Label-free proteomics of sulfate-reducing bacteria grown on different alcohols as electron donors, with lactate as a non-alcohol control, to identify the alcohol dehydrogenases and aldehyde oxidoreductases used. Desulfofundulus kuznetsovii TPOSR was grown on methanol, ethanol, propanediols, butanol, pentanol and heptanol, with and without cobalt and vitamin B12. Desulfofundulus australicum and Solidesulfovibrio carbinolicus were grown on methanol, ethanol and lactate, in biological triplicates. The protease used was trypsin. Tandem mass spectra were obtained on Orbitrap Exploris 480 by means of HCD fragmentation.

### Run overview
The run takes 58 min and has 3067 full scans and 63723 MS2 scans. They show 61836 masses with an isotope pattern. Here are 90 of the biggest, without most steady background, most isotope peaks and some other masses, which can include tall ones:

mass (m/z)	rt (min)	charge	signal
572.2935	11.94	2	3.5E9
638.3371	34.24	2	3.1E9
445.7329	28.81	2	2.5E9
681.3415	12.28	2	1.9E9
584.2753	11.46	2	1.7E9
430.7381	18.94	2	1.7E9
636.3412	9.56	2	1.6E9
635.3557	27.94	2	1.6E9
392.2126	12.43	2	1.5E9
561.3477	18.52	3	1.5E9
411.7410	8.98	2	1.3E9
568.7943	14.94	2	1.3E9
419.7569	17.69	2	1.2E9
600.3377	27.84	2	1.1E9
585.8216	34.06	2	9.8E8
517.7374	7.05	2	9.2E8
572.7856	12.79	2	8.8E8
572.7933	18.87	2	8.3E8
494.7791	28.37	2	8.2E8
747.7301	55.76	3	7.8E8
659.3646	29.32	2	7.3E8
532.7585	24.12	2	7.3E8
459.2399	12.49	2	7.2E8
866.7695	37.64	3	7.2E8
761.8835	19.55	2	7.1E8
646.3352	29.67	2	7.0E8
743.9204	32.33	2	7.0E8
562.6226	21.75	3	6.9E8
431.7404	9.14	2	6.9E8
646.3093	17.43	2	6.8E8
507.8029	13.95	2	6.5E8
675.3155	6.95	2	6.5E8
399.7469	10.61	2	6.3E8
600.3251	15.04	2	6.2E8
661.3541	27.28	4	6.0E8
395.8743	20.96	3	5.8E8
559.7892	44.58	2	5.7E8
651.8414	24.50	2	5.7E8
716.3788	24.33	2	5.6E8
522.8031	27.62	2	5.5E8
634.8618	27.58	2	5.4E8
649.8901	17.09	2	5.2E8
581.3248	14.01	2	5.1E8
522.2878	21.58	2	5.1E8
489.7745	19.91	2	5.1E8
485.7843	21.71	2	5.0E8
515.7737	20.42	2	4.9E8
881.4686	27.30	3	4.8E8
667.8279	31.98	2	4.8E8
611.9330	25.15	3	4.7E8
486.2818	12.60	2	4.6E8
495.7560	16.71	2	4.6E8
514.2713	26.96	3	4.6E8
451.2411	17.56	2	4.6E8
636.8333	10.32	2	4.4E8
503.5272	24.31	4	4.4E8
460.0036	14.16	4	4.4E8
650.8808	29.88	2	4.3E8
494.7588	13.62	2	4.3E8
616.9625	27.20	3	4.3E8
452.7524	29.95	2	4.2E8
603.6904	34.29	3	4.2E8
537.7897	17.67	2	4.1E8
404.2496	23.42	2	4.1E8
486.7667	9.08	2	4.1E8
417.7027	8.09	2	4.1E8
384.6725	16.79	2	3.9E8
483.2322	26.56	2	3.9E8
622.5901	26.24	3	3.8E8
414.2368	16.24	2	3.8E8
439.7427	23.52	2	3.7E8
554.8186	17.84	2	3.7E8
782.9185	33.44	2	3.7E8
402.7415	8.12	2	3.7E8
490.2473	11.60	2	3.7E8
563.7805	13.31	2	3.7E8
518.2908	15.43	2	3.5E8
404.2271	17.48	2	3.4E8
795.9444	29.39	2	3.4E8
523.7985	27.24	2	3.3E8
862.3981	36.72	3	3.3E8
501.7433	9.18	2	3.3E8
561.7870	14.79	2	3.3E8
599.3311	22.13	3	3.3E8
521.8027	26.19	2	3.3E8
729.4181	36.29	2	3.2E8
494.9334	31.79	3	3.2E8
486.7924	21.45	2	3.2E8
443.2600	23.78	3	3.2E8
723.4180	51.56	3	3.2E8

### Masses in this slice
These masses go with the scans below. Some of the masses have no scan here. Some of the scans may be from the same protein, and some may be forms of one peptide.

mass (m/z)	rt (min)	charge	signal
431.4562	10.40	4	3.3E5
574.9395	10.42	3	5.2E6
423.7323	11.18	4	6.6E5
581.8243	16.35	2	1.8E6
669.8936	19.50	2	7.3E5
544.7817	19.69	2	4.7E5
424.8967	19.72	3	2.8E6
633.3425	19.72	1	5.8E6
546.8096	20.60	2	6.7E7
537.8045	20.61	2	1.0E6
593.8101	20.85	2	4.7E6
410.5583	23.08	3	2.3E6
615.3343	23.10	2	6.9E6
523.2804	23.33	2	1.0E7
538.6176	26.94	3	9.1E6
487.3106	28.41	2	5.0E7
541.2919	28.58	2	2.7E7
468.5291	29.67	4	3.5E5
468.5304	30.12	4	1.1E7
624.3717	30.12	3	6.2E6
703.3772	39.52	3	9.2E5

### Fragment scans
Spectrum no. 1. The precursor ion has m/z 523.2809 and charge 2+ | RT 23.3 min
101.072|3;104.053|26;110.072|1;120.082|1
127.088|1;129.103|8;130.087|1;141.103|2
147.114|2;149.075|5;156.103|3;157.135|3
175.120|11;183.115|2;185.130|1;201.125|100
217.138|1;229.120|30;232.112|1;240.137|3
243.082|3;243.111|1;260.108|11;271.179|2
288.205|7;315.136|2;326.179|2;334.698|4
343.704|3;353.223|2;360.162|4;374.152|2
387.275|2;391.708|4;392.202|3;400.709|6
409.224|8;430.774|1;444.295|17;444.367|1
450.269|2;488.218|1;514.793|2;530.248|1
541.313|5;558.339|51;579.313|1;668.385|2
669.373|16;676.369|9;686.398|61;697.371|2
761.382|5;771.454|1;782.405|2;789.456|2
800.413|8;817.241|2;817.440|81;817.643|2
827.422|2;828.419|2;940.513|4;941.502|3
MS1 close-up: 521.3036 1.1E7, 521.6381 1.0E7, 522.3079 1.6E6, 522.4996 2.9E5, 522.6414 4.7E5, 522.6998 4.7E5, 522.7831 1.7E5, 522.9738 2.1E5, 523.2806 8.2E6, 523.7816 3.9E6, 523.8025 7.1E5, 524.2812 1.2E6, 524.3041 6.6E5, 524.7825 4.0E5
Marked peaks:
175.120: y1 +R
288.205: y2 +I
387.275: y3 +V
444.295: y4 +G
558.339: y5 +N
686.398: y6 +Q
343.704: y6 2+
817.440: y7 +M
409.224: y7 2+
229.120: b2 +DI
360.162: b3 +M
488.218: b4 +Q
271.179: y2-NH3
541.313: y5-NH3
669.373: y6-NH3
800.413: y7-NH3
400.709: y7-NH3 2+
201.125: a2
232.112: int(MQ-CO)
243.111: int(QN)
260.108: int(MQ)
374.152: int(MQN)
101.072: immonium Q
104.053: immonium M
Shortlist:
  DIMQNGVIR (firm)

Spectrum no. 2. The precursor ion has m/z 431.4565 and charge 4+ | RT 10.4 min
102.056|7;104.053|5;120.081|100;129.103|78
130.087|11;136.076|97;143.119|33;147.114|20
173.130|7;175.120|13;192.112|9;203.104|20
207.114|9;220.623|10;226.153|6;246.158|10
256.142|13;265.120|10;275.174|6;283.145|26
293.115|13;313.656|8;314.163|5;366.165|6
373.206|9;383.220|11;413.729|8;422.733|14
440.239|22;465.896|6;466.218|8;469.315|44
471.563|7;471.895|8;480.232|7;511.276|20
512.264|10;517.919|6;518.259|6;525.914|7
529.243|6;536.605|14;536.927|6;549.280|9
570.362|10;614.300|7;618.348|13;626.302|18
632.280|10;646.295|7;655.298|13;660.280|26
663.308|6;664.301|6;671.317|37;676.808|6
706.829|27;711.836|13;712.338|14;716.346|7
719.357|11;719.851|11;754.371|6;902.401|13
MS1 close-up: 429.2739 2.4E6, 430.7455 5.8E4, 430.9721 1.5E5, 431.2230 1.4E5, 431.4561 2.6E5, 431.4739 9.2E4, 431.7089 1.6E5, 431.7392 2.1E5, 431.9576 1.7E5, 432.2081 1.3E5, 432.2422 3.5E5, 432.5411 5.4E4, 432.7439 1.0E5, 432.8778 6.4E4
Marked peaks:
175.120: y1 +R
246.158: y2 +A
383.220: y3 +H
192.112: y3 2+
440.239: y4 +G
220.623: y4 2+
511.276: y5 +A
256.142: y5 2+
626.302: y6 +D
313.656: y6 2+
754.371: y8 +GA
614.300: y12 2+
671.317: y13 2+ +N
471.563: y14 3+ +A
525.914: y15 3+ +Y
283.145: a2
203.104: int(TT)
120.081: immonium F
136.076: immonium Y
471.895: y14 3+ 13C
Shortlist:
  FYANDRTTGADAGHAR (firm)

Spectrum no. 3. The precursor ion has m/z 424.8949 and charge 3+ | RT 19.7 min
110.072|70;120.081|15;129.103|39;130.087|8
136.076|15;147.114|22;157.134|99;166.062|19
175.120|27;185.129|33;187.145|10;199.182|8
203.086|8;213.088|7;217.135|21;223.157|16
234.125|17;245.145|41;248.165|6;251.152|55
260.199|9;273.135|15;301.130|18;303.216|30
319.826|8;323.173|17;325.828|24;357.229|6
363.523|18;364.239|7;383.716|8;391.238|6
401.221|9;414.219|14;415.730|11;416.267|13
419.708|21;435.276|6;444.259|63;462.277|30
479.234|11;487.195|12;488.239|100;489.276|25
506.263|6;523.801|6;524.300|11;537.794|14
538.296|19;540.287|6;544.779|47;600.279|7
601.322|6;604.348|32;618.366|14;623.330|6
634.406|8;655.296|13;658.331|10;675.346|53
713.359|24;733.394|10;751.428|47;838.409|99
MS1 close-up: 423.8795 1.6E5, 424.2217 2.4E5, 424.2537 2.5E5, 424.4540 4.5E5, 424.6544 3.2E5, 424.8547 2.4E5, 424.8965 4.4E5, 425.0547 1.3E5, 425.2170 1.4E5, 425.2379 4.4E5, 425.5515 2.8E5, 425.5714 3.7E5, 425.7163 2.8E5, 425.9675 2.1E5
Marked peaks:
175.120: y1 +R
303.216: y2 +K
489.276: y4 +GE
245.145: y4 2+
675.346: y6 +AD
838.409: y7 +Y
419.708: y7 2+
488.239: y8 2+ +H
325.828: y8 3+
544.779: y9 2+ +L
363.523: y9 3+
601.322: y10 2+ +L
401.221: y10 3+
185.129: b2 +AL
435.276: b4 +LH
479.234: y8-H2O 2+
157.134: a2
223.157: int(LH-CO)
251.152: int(LH)
273.135: int(HY-CO)
301.130: int(HY)
364.239: int(LLH)
414.219: int(LHY)
487.195: int(HYAD)
110.072: immonium H
136.076: immonium Y
Shortlist:
  ALLHYADGEKR (firm)

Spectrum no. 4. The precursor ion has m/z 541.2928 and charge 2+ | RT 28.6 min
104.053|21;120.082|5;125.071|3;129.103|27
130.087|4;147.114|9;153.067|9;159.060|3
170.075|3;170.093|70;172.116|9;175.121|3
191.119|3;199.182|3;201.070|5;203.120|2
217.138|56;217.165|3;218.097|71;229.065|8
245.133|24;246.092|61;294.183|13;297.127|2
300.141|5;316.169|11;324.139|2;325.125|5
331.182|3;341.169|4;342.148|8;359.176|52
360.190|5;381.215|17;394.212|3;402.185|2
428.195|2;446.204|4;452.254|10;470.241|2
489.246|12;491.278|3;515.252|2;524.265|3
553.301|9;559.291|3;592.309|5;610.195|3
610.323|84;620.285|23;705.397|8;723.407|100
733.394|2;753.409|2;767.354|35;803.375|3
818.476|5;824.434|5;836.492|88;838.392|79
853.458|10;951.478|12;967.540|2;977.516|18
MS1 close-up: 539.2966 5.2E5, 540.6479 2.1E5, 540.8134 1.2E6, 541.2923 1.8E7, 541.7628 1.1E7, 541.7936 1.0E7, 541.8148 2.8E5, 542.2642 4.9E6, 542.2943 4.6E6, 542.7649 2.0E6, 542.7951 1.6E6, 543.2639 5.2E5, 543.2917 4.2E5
Marked peaks:
147.114: y1 +K
294.183: y2 +F
381.215: y3 +S
452.254: y4 +A
553.301: y5 +T
610.323: y6 +G
723.407: y7 +L
836.492: y8 +L
967.540: y9 +M
246.092: b2 +NM
359.176: b3 +L
129.103: y1-H2O
130.087: y1-NH3
592.309: y6-H2O
705.397: y7-H2O
818.476: y8-H2O
229.065: b2-NH3
341.169: b3-H2O
342.148: b3-NH3
218.097: a2
331.182: a3
104.053: immonium M
120.082: immonium F
Shortlist:
  NMLLGTASFK (firm)
Probable second peptide in the scan: MLAFMEQGR, 2+, precursor 541.76. Ions: y1 175.121, b2 245.133, b3 316.169, y4 489.246, y5 620.285, y6 767.354, y7 838.392, y8 951.478

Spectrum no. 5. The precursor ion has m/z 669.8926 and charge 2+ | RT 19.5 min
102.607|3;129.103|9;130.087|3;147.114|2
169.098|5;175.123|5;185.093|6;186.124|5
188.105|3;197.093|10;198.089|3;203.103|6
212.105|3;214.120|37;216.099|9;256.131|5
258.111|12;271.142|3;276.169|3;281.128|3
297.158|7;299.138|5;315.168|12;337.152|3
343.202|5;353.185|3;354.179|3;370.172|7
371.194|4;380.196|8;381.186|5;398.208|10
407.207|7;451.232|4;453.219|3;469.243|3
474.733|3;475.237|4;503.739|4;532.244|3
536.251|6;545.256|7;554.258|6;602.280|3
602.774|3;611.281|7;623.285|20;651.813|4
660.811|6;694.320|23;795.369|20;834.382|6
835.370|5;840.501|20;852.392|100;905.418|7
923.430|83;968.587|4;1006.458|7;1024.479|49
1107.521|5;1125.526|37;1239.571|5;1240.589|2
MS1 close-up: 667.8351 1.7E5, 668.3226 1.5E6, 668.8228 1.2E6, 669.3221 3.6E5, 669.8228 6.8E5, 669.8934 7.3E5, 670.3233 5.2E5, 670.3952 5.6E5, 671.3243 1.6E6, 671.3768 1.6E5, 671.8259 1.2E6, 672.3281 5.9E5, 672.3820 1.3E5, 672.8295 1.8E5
Marked peaks:
147.114: y1 +K
840.501: y8
968.587: y9 +K
258.111: b3 +AAD
371.194: b4 +I
129.103: y1-H2O
130.087: y1-NH3
353.185: b4-H2O
343.202: a4
Shortlist:
  AADIKPGNALQLK (speculative)

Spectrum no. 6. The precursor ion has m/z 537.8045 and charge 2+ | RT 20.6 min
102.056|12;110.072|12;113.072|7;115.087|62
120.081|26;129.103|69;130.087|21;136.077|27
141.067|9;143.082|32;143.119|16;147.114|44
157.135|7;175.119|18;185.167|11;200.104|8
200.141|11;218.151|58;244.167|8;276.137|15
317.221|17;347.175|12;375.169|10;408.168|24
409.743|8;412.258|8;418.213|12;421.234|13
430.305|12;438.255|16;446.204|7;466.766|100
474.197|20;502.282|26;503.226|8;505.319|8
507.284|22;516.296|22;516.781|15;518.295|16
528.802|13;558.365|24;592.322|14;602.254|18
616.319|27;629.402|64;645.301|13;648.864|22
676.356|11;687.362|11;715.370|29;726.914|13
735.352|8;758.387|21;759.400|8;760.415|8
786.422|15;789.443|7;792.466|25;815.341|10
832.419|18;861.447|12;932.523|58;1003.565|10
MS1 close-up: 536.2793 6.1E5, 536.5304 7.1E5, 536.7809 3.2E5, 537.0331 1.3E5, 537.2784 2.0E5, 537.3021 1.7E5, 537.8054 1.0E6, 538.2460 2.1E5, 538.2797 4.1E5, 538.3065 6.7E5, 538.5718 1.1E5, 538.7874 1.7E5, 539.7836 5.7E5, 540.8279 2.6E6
Marked peaks:
147.114: y1 +K
218.151: y2 +A
317.221: y3 +V
430.305: y4 +L
558.365: y5 +Q
629.402: y6 +A
792.466: y7 +Y
438.255: y8 2+ +T[-18.0106]
932.523: y9 +G
466.766: y9 2+
1003.565: y10 +A
502.282: y10 2+
143.082: b2 +AA
200.104: b3 +G
446.204: b5 +T[-18.0106]Y
645.301: b7 +AQ
758.387: b8 +L
129.103: y1-H2O
130.087: y1-NH3
200.141: y2-H2O
115.087: a2
418.213: a5
528.802: precursor-H2O 2+
113.072: int(GT[-18.0106]-CO)
141.067: int(GT[-18.0106])
375.169: int(AGT[-18.0106]Y)
412.258: int(AQLV)
136.077: immonium Y
Shortlist:
  AAGT[-18.0106]YAQLVAK (good)

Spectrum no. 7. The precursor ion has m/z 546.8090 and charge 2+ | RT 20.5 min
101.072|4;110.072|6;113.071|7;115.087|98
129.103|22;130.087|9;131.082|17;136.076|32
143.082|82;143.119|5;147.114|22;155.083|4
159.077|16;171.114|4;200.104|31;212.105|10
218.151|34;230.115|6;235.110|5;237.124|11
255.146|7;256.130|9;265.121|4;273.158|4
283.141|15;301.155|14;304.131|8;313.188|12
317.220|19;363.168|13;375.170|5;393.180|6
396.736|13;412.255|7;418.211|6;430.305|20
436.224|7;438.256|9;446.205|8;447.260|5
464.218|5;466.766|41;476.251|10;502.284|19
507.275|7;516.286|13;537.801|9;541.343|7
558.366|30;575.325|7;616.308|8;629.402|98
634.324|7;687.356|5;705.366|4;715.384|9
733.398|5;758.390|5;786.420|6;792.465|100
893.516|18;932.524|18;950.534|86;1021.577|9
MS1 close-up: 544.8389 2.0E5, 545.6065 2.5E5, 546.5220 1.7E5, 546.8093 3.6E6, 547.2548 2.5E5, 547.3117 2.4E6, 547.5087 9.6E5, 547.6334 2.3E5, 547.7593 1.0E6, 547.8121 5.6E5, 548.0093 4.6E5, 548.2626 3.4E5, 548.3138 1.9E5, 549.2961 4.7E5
Against scan 6, the neutral mass is about 18.01 Da heavier. The peaks in common include scan 6's b3, y1, y2, y3, y4, y5, y6 and y7. Moved by the same mass, divided by the ion's charge: that scan's b5 to 464.218, y8 2+ to 447.260, y9 to 950.534, y10 to 1021.577.
Marked peaks:
147.114: y1 +K
218.151: y2 +A
317.220: y3 +V
430.305: y4 +L
558.366: y5 +Q
629.402: y6 +A
792.465: y7 +Y
396.736: y7 2+
893.516: y8 +T
447.260: y8 2+
950.534: y9 +G
1021.577: y10 +A
143.082: b2 +AA
200.104: b3 +G
301.155: b4 +T
464.218: b5 +Y
129.103: y1-H2O
130.087: y1-NH3
541.343: y5-NH3
438.256: y8-H2O 2+
932.524: y9-H2O
466.766: y9-H2O 2+
502.284: y10-H2O 2+
283.141: b4-H2O
446.205: b5-H2O
758.390: b8-H2O
115.087: a2
273.158: a4
436.224: a5
537.801: precursor-H2O 2+
131.082: int(GT-CO)
143.119: int(VA-CO)
159.077: int(GT)
171.114: int(VA)
212.105: int(AGT-H2O)
230.115: int(AGT)
235.110: int(YA)
237.124: int(TY-CO)
265.121: int(TY)
313.188: int(AQL)
363.168: int(YAQ)
393.180: int(AGTY)
412.255: int(AQLV)
476.251: int(YAQL)
101.072: immonium Q
136.076: immonium Y
Shortlist:
  AAGTYAQLVAK (firm)

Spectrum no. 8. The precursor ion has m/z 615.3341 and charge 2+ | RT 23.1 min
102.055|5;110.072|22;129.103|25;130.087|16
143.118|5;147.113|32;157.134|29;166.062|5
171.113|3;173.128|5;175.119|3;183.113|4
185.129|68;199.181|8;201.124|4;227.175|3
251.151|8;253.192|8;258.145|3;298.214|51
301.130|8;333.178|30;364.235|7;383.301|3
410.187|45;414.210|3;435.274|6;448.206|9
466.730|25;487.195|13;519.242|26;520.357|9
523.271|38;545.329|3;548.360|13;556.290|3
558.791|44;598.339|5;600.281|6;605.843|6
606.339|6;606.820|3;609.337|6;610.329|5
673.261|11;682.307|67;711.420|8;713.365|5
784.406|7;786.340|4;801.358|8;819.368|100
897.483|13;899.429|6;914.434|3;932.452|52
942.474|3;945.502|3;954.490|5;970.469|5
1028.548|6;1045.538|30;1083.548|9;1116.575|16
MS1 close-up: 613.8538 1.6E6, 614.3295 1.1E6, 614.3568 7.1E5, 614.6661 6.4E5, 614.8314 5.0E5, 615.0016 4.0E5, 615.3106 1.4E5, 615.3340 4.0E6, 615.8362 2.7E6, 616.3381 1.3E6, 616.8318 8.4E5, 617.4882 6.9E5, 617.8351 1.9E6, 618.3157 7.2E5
Marked peaks:
147.113: y1 +K
333.178: y3 +GE
448.206: y4 +D
519.242: y5 +A
682.307: y6 +Y
819.368: y7 +H
410.187: y7 2+
932.452: y8 +L
466.730: y8 2+
1045.538: y9 +L
523.271: y9 2+
1116.575: y10 +A
558.791: y10 2+
185.129: b2 +IA
298.214: b3 +L
548.360: b5 +LH
711.420: b6 +Y
897.483: b8 +AD
1083.548: b10 +GE
129.103: y1-H2O
130.087: y1-NH3
258.145: y2-H2O
801.358: y7-H2O
914.434: y8-H2O
157.134: a2
606.820: precursor-NH3 2+
199.181: int(LL-CO)
227.175: int(LL)
251.151: int(LH)
301.130: int(HY)
364.235: int(LLH)
435.274: int(ALLH)
487.195: int(HYAD)
102.055: immonium E
110.072: immonium H
Shortlist:
  IALLHYADGEK (firm)

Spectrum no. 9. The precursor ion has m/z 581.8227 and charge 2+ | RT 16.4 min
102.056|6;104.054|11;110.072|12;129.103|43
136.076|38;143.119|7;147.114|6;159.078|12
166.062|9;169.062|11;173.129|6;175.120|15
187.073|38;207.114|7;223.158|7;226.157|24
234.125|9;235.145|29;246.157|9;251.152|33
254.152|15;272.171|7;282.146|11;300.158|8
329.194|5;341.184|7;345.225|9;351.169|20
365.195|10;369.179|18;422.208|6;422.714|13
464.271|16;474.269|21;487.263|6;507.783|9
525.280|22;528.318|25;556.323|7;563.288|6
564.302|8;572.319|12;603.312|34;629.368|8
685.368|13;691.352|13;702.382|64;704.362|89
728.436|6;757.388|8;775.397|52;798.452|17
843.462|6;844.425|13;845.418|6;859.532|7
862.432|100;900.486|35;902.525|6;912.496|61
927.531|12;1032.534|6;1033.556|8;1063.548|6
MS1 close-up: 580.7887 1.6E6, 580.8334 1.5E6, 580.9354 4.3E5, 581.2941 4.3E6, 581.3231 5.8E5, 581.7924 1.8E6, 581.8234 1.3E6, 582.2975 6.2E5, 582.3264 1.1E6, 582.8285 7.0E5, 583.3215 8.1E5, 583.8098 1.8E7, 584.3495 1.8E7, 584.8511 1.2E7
Marked peaks:
175.120: y1 +R
329.194: y3 +PG
556.323: y5 +LN
685.368: y6 +E
798.452: y7 +I
912.496: y8 +N
525.280: y9 2+ +H
251.152: b2 +LH
365.195: b3 +N
1032.534: y9-NH3
223.158: a2
102.056: immonium E
110.072: immonium H
Shortlist:
  LHNIELNPGR (firm)

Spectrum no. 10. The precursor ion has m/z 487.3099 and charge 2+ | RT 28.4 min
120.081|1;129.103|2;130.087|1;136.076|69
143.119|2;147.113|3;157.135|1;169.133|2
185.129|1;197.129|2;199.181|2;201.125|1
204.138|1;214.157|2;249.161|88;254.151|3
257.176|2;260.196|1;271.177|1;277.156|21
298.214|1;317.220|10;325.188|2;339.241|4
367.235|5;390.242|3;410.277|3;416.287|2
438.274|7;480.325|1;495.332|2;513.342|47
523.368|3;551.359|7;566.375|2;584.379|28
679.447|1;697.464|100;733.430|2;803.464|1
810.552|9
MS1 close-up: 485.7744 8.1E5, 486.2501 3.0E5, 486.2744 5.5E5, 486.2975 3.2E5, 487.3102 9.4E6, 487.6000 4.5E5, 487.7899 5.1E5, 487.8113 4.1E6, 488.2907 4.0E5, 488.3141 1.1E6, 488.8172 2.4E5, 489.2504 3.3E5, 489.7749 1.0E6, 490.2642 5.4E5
Marked peaks:
147.113: y1 +K
260.196: y2 +I
317.220: y3 +G
416.287: y4 +V
513.342: y5 +P
257.176: y5 2+
584.379: y6 +A
697.464: y7 +L
810.552: y8 +I
277.156: b2 +YI
390.242: b3 +L
129.103: y1-H2O
130.087: y1-NH3
249.161: a2
157.135: int(LA-CO)
169.133: int(PV-CO)
185.129: int(LA)
197.129: int(PV)
254.151: int(PVG)
298.214: int(ILA)
325.188: int(APVG)
367.235: int(PVGI)
136.076: immonium Y
Shortlist:
  YILAPVGIK (firm)

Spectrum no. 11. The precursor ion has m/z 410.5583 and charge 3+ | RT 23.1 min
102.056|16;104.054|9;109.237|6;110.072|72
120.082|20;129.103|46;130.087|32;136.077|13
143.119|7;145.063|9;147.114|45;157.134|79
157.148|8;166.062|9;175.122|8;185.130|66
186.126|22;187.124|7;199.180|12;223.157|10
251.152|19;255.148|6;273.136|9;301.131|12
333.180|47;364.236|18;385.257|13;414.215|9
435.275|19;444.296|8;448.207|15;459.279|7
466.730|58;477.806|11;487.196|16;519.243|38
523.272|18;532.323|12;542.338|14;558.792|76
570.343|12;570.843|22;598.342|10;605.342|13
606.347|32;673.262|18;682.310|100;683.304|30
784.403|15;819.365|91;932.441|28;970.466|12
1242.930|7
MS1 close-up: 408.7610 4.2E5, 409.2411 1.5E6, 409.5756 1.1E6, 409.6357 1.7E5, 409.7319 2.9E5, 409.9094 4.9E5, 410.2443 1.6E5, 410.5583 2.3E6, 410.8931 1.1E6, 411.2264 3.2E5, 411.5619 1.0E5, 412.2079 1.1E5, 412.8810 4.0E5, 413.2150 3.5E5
Same neutral mass as scan 8, at another charge and at about the same time. Recurring here: that scan's y3, y4, y5, y6, y7, y8 2+, y9 2+ and y10 2+.
Marked peaks:
147.114: y1 +K
333.180: y3 +GE
448.207: y4 +D
519.243: y5 +A
682.310: y6 +Y
819.365: y7 +H
466.730: y8 2+ +L
523.272: y9 2+ +L
558.792: y10 2+ +A
185.130: b2 +IA
129.103: y1-H2O
130.087: y1-NH3
157.134: a2
223.157: int(LH-CO)
251.152: int(LH)
273.136: int(HY-CO)
301.131: int(HY)
364.236: int(LLH)
414.215: int(LHY)
435.275: int(ALLH)
487.196: int(HYAD)
102.056: immonium E
110.072: immonium H
136.077: immonium Y
Shortlist:
  IALLHYADGEK (firm)

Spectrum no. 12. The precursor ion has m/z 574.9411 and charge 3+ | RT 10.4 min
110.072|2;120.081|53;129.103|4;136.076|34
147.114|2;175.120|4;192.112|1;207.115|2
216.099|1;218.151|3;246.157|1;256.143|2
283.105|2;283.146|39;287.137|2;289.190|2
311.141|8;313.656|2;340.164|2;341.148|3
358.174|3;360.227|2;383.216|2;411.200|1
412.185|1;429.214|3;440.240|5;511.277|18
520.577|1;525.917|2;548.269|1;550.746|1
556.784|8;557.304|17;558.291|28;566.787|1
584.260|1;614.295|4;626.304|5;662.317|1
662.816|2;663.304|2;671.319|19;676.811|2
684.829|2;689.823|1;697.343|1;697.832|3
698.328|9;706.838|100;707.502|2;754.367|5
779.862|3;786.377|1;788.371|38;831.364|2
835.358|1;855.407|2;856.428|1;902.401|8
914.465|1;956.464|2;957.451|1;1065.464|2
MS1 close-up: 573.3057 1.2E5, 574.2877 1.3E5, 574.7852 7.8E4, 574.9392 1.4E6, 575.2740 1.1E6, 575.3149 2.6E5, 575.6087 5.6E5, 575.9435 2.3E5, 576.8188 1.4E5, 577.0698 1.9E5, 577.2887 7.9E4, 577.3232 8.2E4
Same neutral mass as scan 2, in a different charge state and at about the same time. Recurring here: scan 2's y5, y5 2+, y6, y6 2+, y8, y12 2+, y13 2+ and y15 3+.
Marked peaks:
175.120: y1 +R
246.157: y2 +A
383.216: y3 +H
192.112: y3 2+
440.240: y4 +G
511.277: y5 +A
256.143: y5 2+
626.304: y6 +D
313.656: y6 2+
697.343: y7 +A
754.367: y8 +G
855.407: y9 +T
956.464: y10 +T
556.784: y11 2+ +R
614.295: y12 2+ +D
671.319: y13 2+ +N
706.838: y14 2+ +A
788.371: y15 2+ +Y
525.917: y15 3+
311.141: b2 +FY
340.164: y7-H2O 2+
548.269: y11-NH3 2+
662.317: y13-H2O 2+
662.816: y13-NH3 2+
697.832: y14-H2O 2+
698.328: y14-NH3 2+
779.862: y15-NH3 2+
283.146: a2
110.072: immonium H
120.081: immonium F
136.076: immonium Y
Shortlist:
  FYANDRTTGADAGHAR (firm)

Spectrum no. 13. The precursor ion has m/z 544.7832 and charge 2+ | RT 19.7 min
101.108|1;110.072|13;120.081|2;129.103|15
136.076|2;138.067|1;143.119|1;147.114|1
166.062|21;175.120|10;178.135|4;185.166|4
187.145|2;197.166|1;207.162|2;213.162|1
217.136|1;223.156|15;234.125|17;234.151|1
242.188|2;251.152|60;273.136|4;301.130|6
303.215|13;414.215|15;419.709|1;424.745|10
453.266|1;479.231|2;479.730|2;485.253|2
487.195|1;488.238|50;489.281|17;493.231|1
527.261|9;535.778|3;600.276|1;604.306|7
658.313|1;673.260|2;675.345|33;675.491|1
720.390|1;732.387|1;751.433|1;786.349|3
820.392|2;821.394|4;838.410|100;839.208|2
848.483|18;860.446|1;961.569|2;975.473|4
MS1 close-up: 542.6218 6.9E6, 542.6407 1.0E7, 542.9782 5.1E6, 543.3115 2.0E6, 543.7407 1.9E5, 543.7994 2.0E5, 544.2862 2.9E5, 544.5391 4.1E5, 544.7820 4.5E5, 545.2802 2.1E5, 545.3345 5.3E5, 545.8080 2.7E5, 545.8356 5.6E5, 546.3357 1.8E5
Relative to scan 3, the neutral mass is about 184.11 Da lighter. Recurring here: that scan's y1, y2, y4, y6, y7, y7 2+ and y8 2+.
Marked peaks:
175.120: y1 +R
303.215: y2 +K
489.281: y4 +GE
604.306: y5 +D
675.345: y6 +A
838.410: y7 +Y
419.709: y7 2+
975.473: y8 +H
488.238: y8 2+
251.152: b2 +LH
414.215: b3 +Y
485.253: b4 +A
600.276: b5 +D
786.349: b7 +GE
658.313: y6-NH3
820.392: y7-H2O
479.231: y8-H2O 2+
479.730: y8-NH3 2+
234.125: b4-H2O 2+
223.156: a2
535.778: precursor-H2O 2+
273.136: int(HY-CO)
301.130: int(HY)
487.195: int(HYAD)
101.108: immonium K
110.072: immonium H
136.076: immonium Y
Shortlist:
  LHYADGEKR (firm)

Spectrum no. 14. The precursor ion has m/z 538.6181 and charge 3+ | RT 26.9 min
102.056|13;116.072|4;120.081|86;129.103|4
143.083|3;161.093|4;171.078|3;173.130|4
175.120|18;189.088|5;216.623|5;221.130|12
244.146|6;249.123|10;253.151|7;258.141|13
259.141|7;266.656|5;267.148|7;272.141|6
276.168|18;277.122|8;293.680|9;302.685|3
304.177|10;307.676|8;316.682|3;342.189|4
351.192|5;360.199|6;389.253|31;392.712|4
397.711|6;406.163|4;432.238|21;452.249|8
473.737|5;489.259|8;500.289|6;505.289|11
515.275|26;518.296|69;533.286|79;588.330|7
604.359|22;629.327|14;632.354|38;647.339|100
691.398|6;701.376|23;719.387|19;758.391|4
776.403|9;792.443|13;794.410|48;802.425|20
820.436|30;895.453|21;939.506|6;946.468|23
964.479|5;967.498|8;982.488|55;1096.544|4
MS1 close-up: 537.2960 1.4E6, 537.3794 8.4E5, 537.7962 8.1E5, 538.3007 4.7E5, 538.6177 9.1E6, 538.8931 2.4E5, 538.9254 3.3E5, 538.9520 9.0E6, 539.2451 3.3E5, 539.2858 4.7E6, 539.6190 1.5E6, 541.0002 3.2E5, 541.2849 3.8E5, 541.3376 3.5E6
Marked peaks:
175.120: y1 +R
276.168: y2 +T
389.253: y3 +I
518.296: y4 +E
647.339: y5 +E
794.410: y6 +F
397.711: y6 2+
895.453: y7 +T
982.488: y8 +S
304.177: b2 +RF
432.238: b3 +Q
216.623: b3 2+
533.286: b4 +T
267.148: b4 2+
632.354: b5 +V
316.682: b5 2+
719.387: b6 +S
360.199: b6 2+
820.436: b7 +T
967.498: b8 +F
1096.544: b9 +E
259.141: y2-NH3
500.289: y4-H2O
629.327: y5-H2O
776.403: y6-H2O
964.479: y8-H2O
515.275: b4-H2O
258.141: b4-H2O 2+
307.676: b5-H2O 2+
701.376: b6-H2O
351.192: b6-H2O 2+
802.425: b7-H2O
505.289: a4
604.359: a5
792.443: a7
939.506: a8
161.093: int(ST-CO)
171.078: int(ST-H2O)
189.088: int(ST)
221.130: int(TF-CO)
249.123: int(TF)
277.122: int(FE)
406.163: int(FEE)
102.056: immonium E
120.081: immonium F
Shortlist:
  RFQTVSTFEEITR (firm)

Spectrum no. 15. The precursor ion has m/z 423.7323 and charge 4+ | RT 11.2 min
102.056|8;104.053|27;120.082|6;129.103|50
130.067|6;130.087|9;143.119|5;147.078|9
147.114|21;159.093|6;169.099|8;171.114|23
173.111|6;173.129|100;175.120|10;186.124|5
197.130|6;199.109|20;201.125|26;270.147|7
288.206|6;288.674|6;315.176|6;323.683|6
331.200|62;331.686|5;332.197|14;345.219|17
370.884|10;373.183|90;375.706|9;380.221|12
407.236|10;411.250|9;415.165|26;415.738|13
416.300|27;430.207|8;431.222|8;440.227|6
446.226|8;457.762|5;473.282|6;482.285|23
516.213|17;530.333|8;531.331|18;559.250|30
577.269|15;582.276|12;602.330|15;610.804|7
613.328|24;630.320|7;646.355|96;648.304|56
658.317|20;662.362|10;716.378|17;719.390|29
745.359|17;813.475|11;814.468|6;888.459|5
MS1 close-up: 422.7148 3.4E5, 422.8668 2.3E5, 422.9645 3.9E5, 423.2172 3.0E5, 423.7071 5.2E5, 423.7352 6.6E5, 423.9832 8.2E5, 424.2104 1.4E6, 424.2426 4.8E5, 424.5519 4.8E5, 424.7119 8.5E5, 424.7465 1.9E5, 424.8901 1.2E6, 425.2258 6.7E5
Marked peaks:
147.114: y1 +K
345.219: y3 +PT
173.111: y3 2+
530.333: y5 +GK
813.475: y7 +PW
407.236: y7 2+
457.762: y8 2+ +T
370.884: y10 3+ +PV
582.276: b6
440.227: b9 2+ +PVT
129.103: y1-H2O
130.087: y1-NH3
431.222: b9-H2O 2+
147.078: a2
159.093: immonium W
Shortlist:
  SSGGRHPVTPWGKPTK (good)

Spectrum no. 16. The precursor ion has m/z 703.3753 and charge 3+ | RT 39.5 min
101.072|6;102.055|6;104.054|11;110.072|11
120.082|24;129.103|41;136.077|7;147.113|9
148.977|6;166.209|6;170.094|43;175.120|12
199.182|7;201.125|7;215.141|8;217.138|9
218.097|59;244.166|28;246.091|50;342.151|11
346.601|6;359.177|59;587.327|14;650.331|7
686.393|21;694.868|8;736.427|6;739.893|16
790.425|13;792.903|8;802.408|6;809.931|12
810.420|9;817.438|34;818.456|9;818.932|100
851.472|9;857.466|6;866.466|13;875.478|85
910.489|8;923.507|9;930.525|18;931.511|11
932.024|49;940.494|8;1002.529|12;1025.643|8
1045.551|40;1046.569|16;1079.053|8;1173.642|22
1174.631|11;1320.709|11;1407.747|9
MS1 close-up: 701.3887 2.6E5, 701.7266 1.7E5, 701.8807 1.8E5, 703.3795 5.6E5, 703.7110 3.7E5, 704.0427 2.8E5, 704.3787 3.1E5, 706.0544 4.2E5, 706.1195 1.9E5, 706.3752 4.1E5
Relative to scan 4, the neutral mass is about 1026.53 Da heavier. The peaks in common include that scan's b2 and b3. Moved by the same mass: scan 4's y1 to 1173.642 (y10 here), y2 to 1320.709 (y11 here), y3 to 1407.747 (y12 here).
Marked peaks:
175.120: y1 +R
686.393: y6
817.438: y7 +M
930.525: y8 +I
1045.551: y9 +D
1173.642: y10 +K
587.327: y10 2+
1320.709: y11 +F
1407.747: y12 +S
739.893: y13 2+ +A
790.425: y14 2+ +T
818.932: y15 2+ +G
875.478: y16 2+ +L
932.024: y17 2+ +L
246.091: b2 +NM
359.177: b3 +L
809.931: y15-H2O 2+
810.420: y15-NH3 2+
866.466: y16-H2O 2+
923.507: y17-NH3 2+
342.151: b3-NH3
218.097: a2
101.072: immonium Q
104.054: immonium M
120.082: immonium F
Shortlist:
  NMLLGTASFKDIMQNGVIR (firm)

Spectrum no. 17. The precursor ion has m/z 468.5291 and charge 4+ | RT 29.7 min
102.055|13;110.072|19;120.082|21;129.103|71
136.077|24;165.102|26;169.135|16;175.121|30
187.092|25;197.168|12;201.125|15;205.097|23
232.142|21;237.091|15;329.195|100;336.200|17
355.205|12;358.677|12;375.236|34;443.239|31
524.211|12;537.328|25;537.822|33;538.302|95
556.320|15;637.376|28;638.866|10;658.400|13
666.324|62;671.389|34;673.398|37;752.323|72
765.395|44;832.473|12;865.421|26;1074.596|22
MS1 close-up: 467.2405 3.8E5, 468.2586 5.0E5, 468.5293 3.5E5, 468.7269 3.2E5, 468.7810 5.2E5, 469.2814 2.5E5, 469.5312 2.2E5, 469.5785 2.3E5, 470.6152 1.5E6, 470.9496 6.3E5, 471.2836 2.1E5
Compared with scan 9, the neutral mass is about 708.46 Da heavier. The peaks in common include scan 9's y1, y3 and y5.
Marked peaks:
175.121: y1 +R
232.142: y2 +G
329.195: y3 +P
165.102: y3 2+
443.239: y4 +N
556.320: y5 +L
537.328: b10 2+
658.400: b12 2+ +IE
102.055: immonium E
110.072: immonium H
Shortlist:
  KIPVGTLLHNIELNPGR (good)
Probable second peptide in the scan: HVGLSGDVVYTVR, 3+, precursor 467.92. Ions: y3 375.236, y4 538.302, y5 637.376, b7 666.324, b8 765.395

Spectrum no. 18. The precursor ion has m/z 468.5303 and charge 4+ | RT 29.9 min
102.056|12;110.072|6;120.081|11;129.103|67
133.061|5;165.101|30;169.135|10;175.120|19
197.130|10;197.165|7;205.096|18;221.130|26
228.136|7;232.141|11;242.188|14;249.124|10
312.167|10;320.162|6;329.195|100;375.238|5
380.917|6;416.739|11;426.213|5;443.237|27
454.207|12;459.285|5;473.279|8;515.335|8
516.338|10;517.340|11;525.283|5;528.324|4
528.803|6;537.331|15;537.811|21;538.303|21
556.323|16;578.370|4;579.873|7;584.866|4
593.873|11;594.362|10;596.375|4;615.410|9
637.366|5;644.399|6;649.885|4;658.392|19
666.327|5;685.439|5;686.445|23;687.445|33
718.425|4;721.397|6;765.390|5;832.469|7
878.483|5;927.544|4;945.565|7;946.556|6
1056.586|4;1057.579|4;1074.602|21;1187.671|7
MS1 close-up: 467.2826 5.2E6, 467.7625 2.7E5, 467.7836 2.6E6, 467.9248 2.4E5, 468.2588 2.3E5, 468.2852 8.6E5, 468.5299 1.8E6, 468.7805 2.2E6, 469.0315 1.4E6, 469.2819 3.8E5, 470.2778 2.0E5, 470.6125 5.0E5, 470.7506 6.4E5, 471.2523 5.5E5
Same precursor as scan 17 and at about the same time. Shared peaks include that scan's b10 2+, b12 2+, y1, y2, y3, y3 2+, y4 and y5.
Marked peaks:
175.120: y1 +R
232.141: y2 +G
329.195: y3 +P
165.101: y3 2+
443.237: y4 +N
556.323: y5 +L
525.283: y9 2+
242.188: b2 +KI
596.375: b6
537.331: b10 2+
593.873: b11 2+ +I
658.392: b12 2+ +E
312.167: y3-NH3
426.213: y4-NH3
578.370: b6-H2O
528.324: b10-H2O 2+
584.866: b11-H2O 2+
649.885: b12-NH3 2+
102.056: immonium E
110.072: immonium H
Shortlist:
  KIPVGTLLHNIELNPGR (firm)
Probable second peptide in the scan: HVGLSGDVVYTVR, 3+, precursor 467.92. Ions: y3 375.238, y4 538.303, y5 637.366, b7 666.327, b8 765.390

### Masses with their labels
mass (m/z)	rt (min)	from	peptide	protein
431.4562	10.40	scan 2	FYANDRTTGADAGHAR	Uncharacterized protein (A0A4P6HP80)
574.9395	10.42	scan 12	FYANDRTTGADAGHAR	Uncharacterized protein (A0A4P6HP80)
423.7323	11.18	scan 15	SSGGRHPVTPWGKPTK	rplB
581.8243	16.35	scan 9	LHNIELNPGR	rplB
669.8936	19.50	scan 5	AADIKPGNALQLK (only a guess)	rplB, if the peptide is right
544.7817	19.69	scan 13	LHYADGEKR	rplB
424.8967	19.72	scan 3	ALLHYADGEKR	rplB
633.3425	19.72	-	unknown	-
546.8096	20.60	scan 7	AAGTYAQLVAK	rplB
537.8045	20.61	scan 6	AAGT[-18.0106]YAQLVAK	rplB
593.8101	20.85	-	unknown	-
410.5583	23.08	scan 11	IALLHYADGEK	rplB
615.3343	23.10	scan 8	IALLHYADGEK	rplB
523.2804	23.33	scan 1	DIMQNGVIR	Uncharacterized protein (A0A4P6HP80)
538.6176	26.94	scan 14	RFQTVSTFEEITR	rplB
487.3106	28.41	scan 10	YILAPVGIK	rplB
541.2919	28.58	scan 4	NMLLGTASFK	Uncharacterized protein (A0A4P6HP80)
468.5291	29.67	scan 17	KIPVGTLLHNIELNPGR	rplB
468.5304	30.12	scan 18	KIPVGTLLHNIELNPGR	rplB
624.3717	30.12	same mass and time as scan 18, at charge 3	KIPVGTLLHNIELNPGR	rplB
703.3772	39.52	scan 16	NMLLGTASFKDIMQNGVIR	Uncharacterized protein (A0A4P6HP80)

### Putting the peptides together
- Scans 1, 2, 4, 12 and 16: 4 peptides of Uncharacterized protein (C3Y92_18305, A0A4P6HP80, Solidesulfovibrio carbinolicus). These scans cover residues 11-29 and 100-115 of its 152 residues.
- Scans 3, 6, 7, 8, 9, 10, 11, 13, 14, 15, 17 and 18: 9 peptides of Large ribosomal subunit protein uL2 (rplB, A0A4P6HQK7, Solidesulfovibrio carbinolicus). These scans cover residues 14-26, 91-111, 134-150, 157-167 and 239-254 of its 276 residues. Scan 5 may belong here too.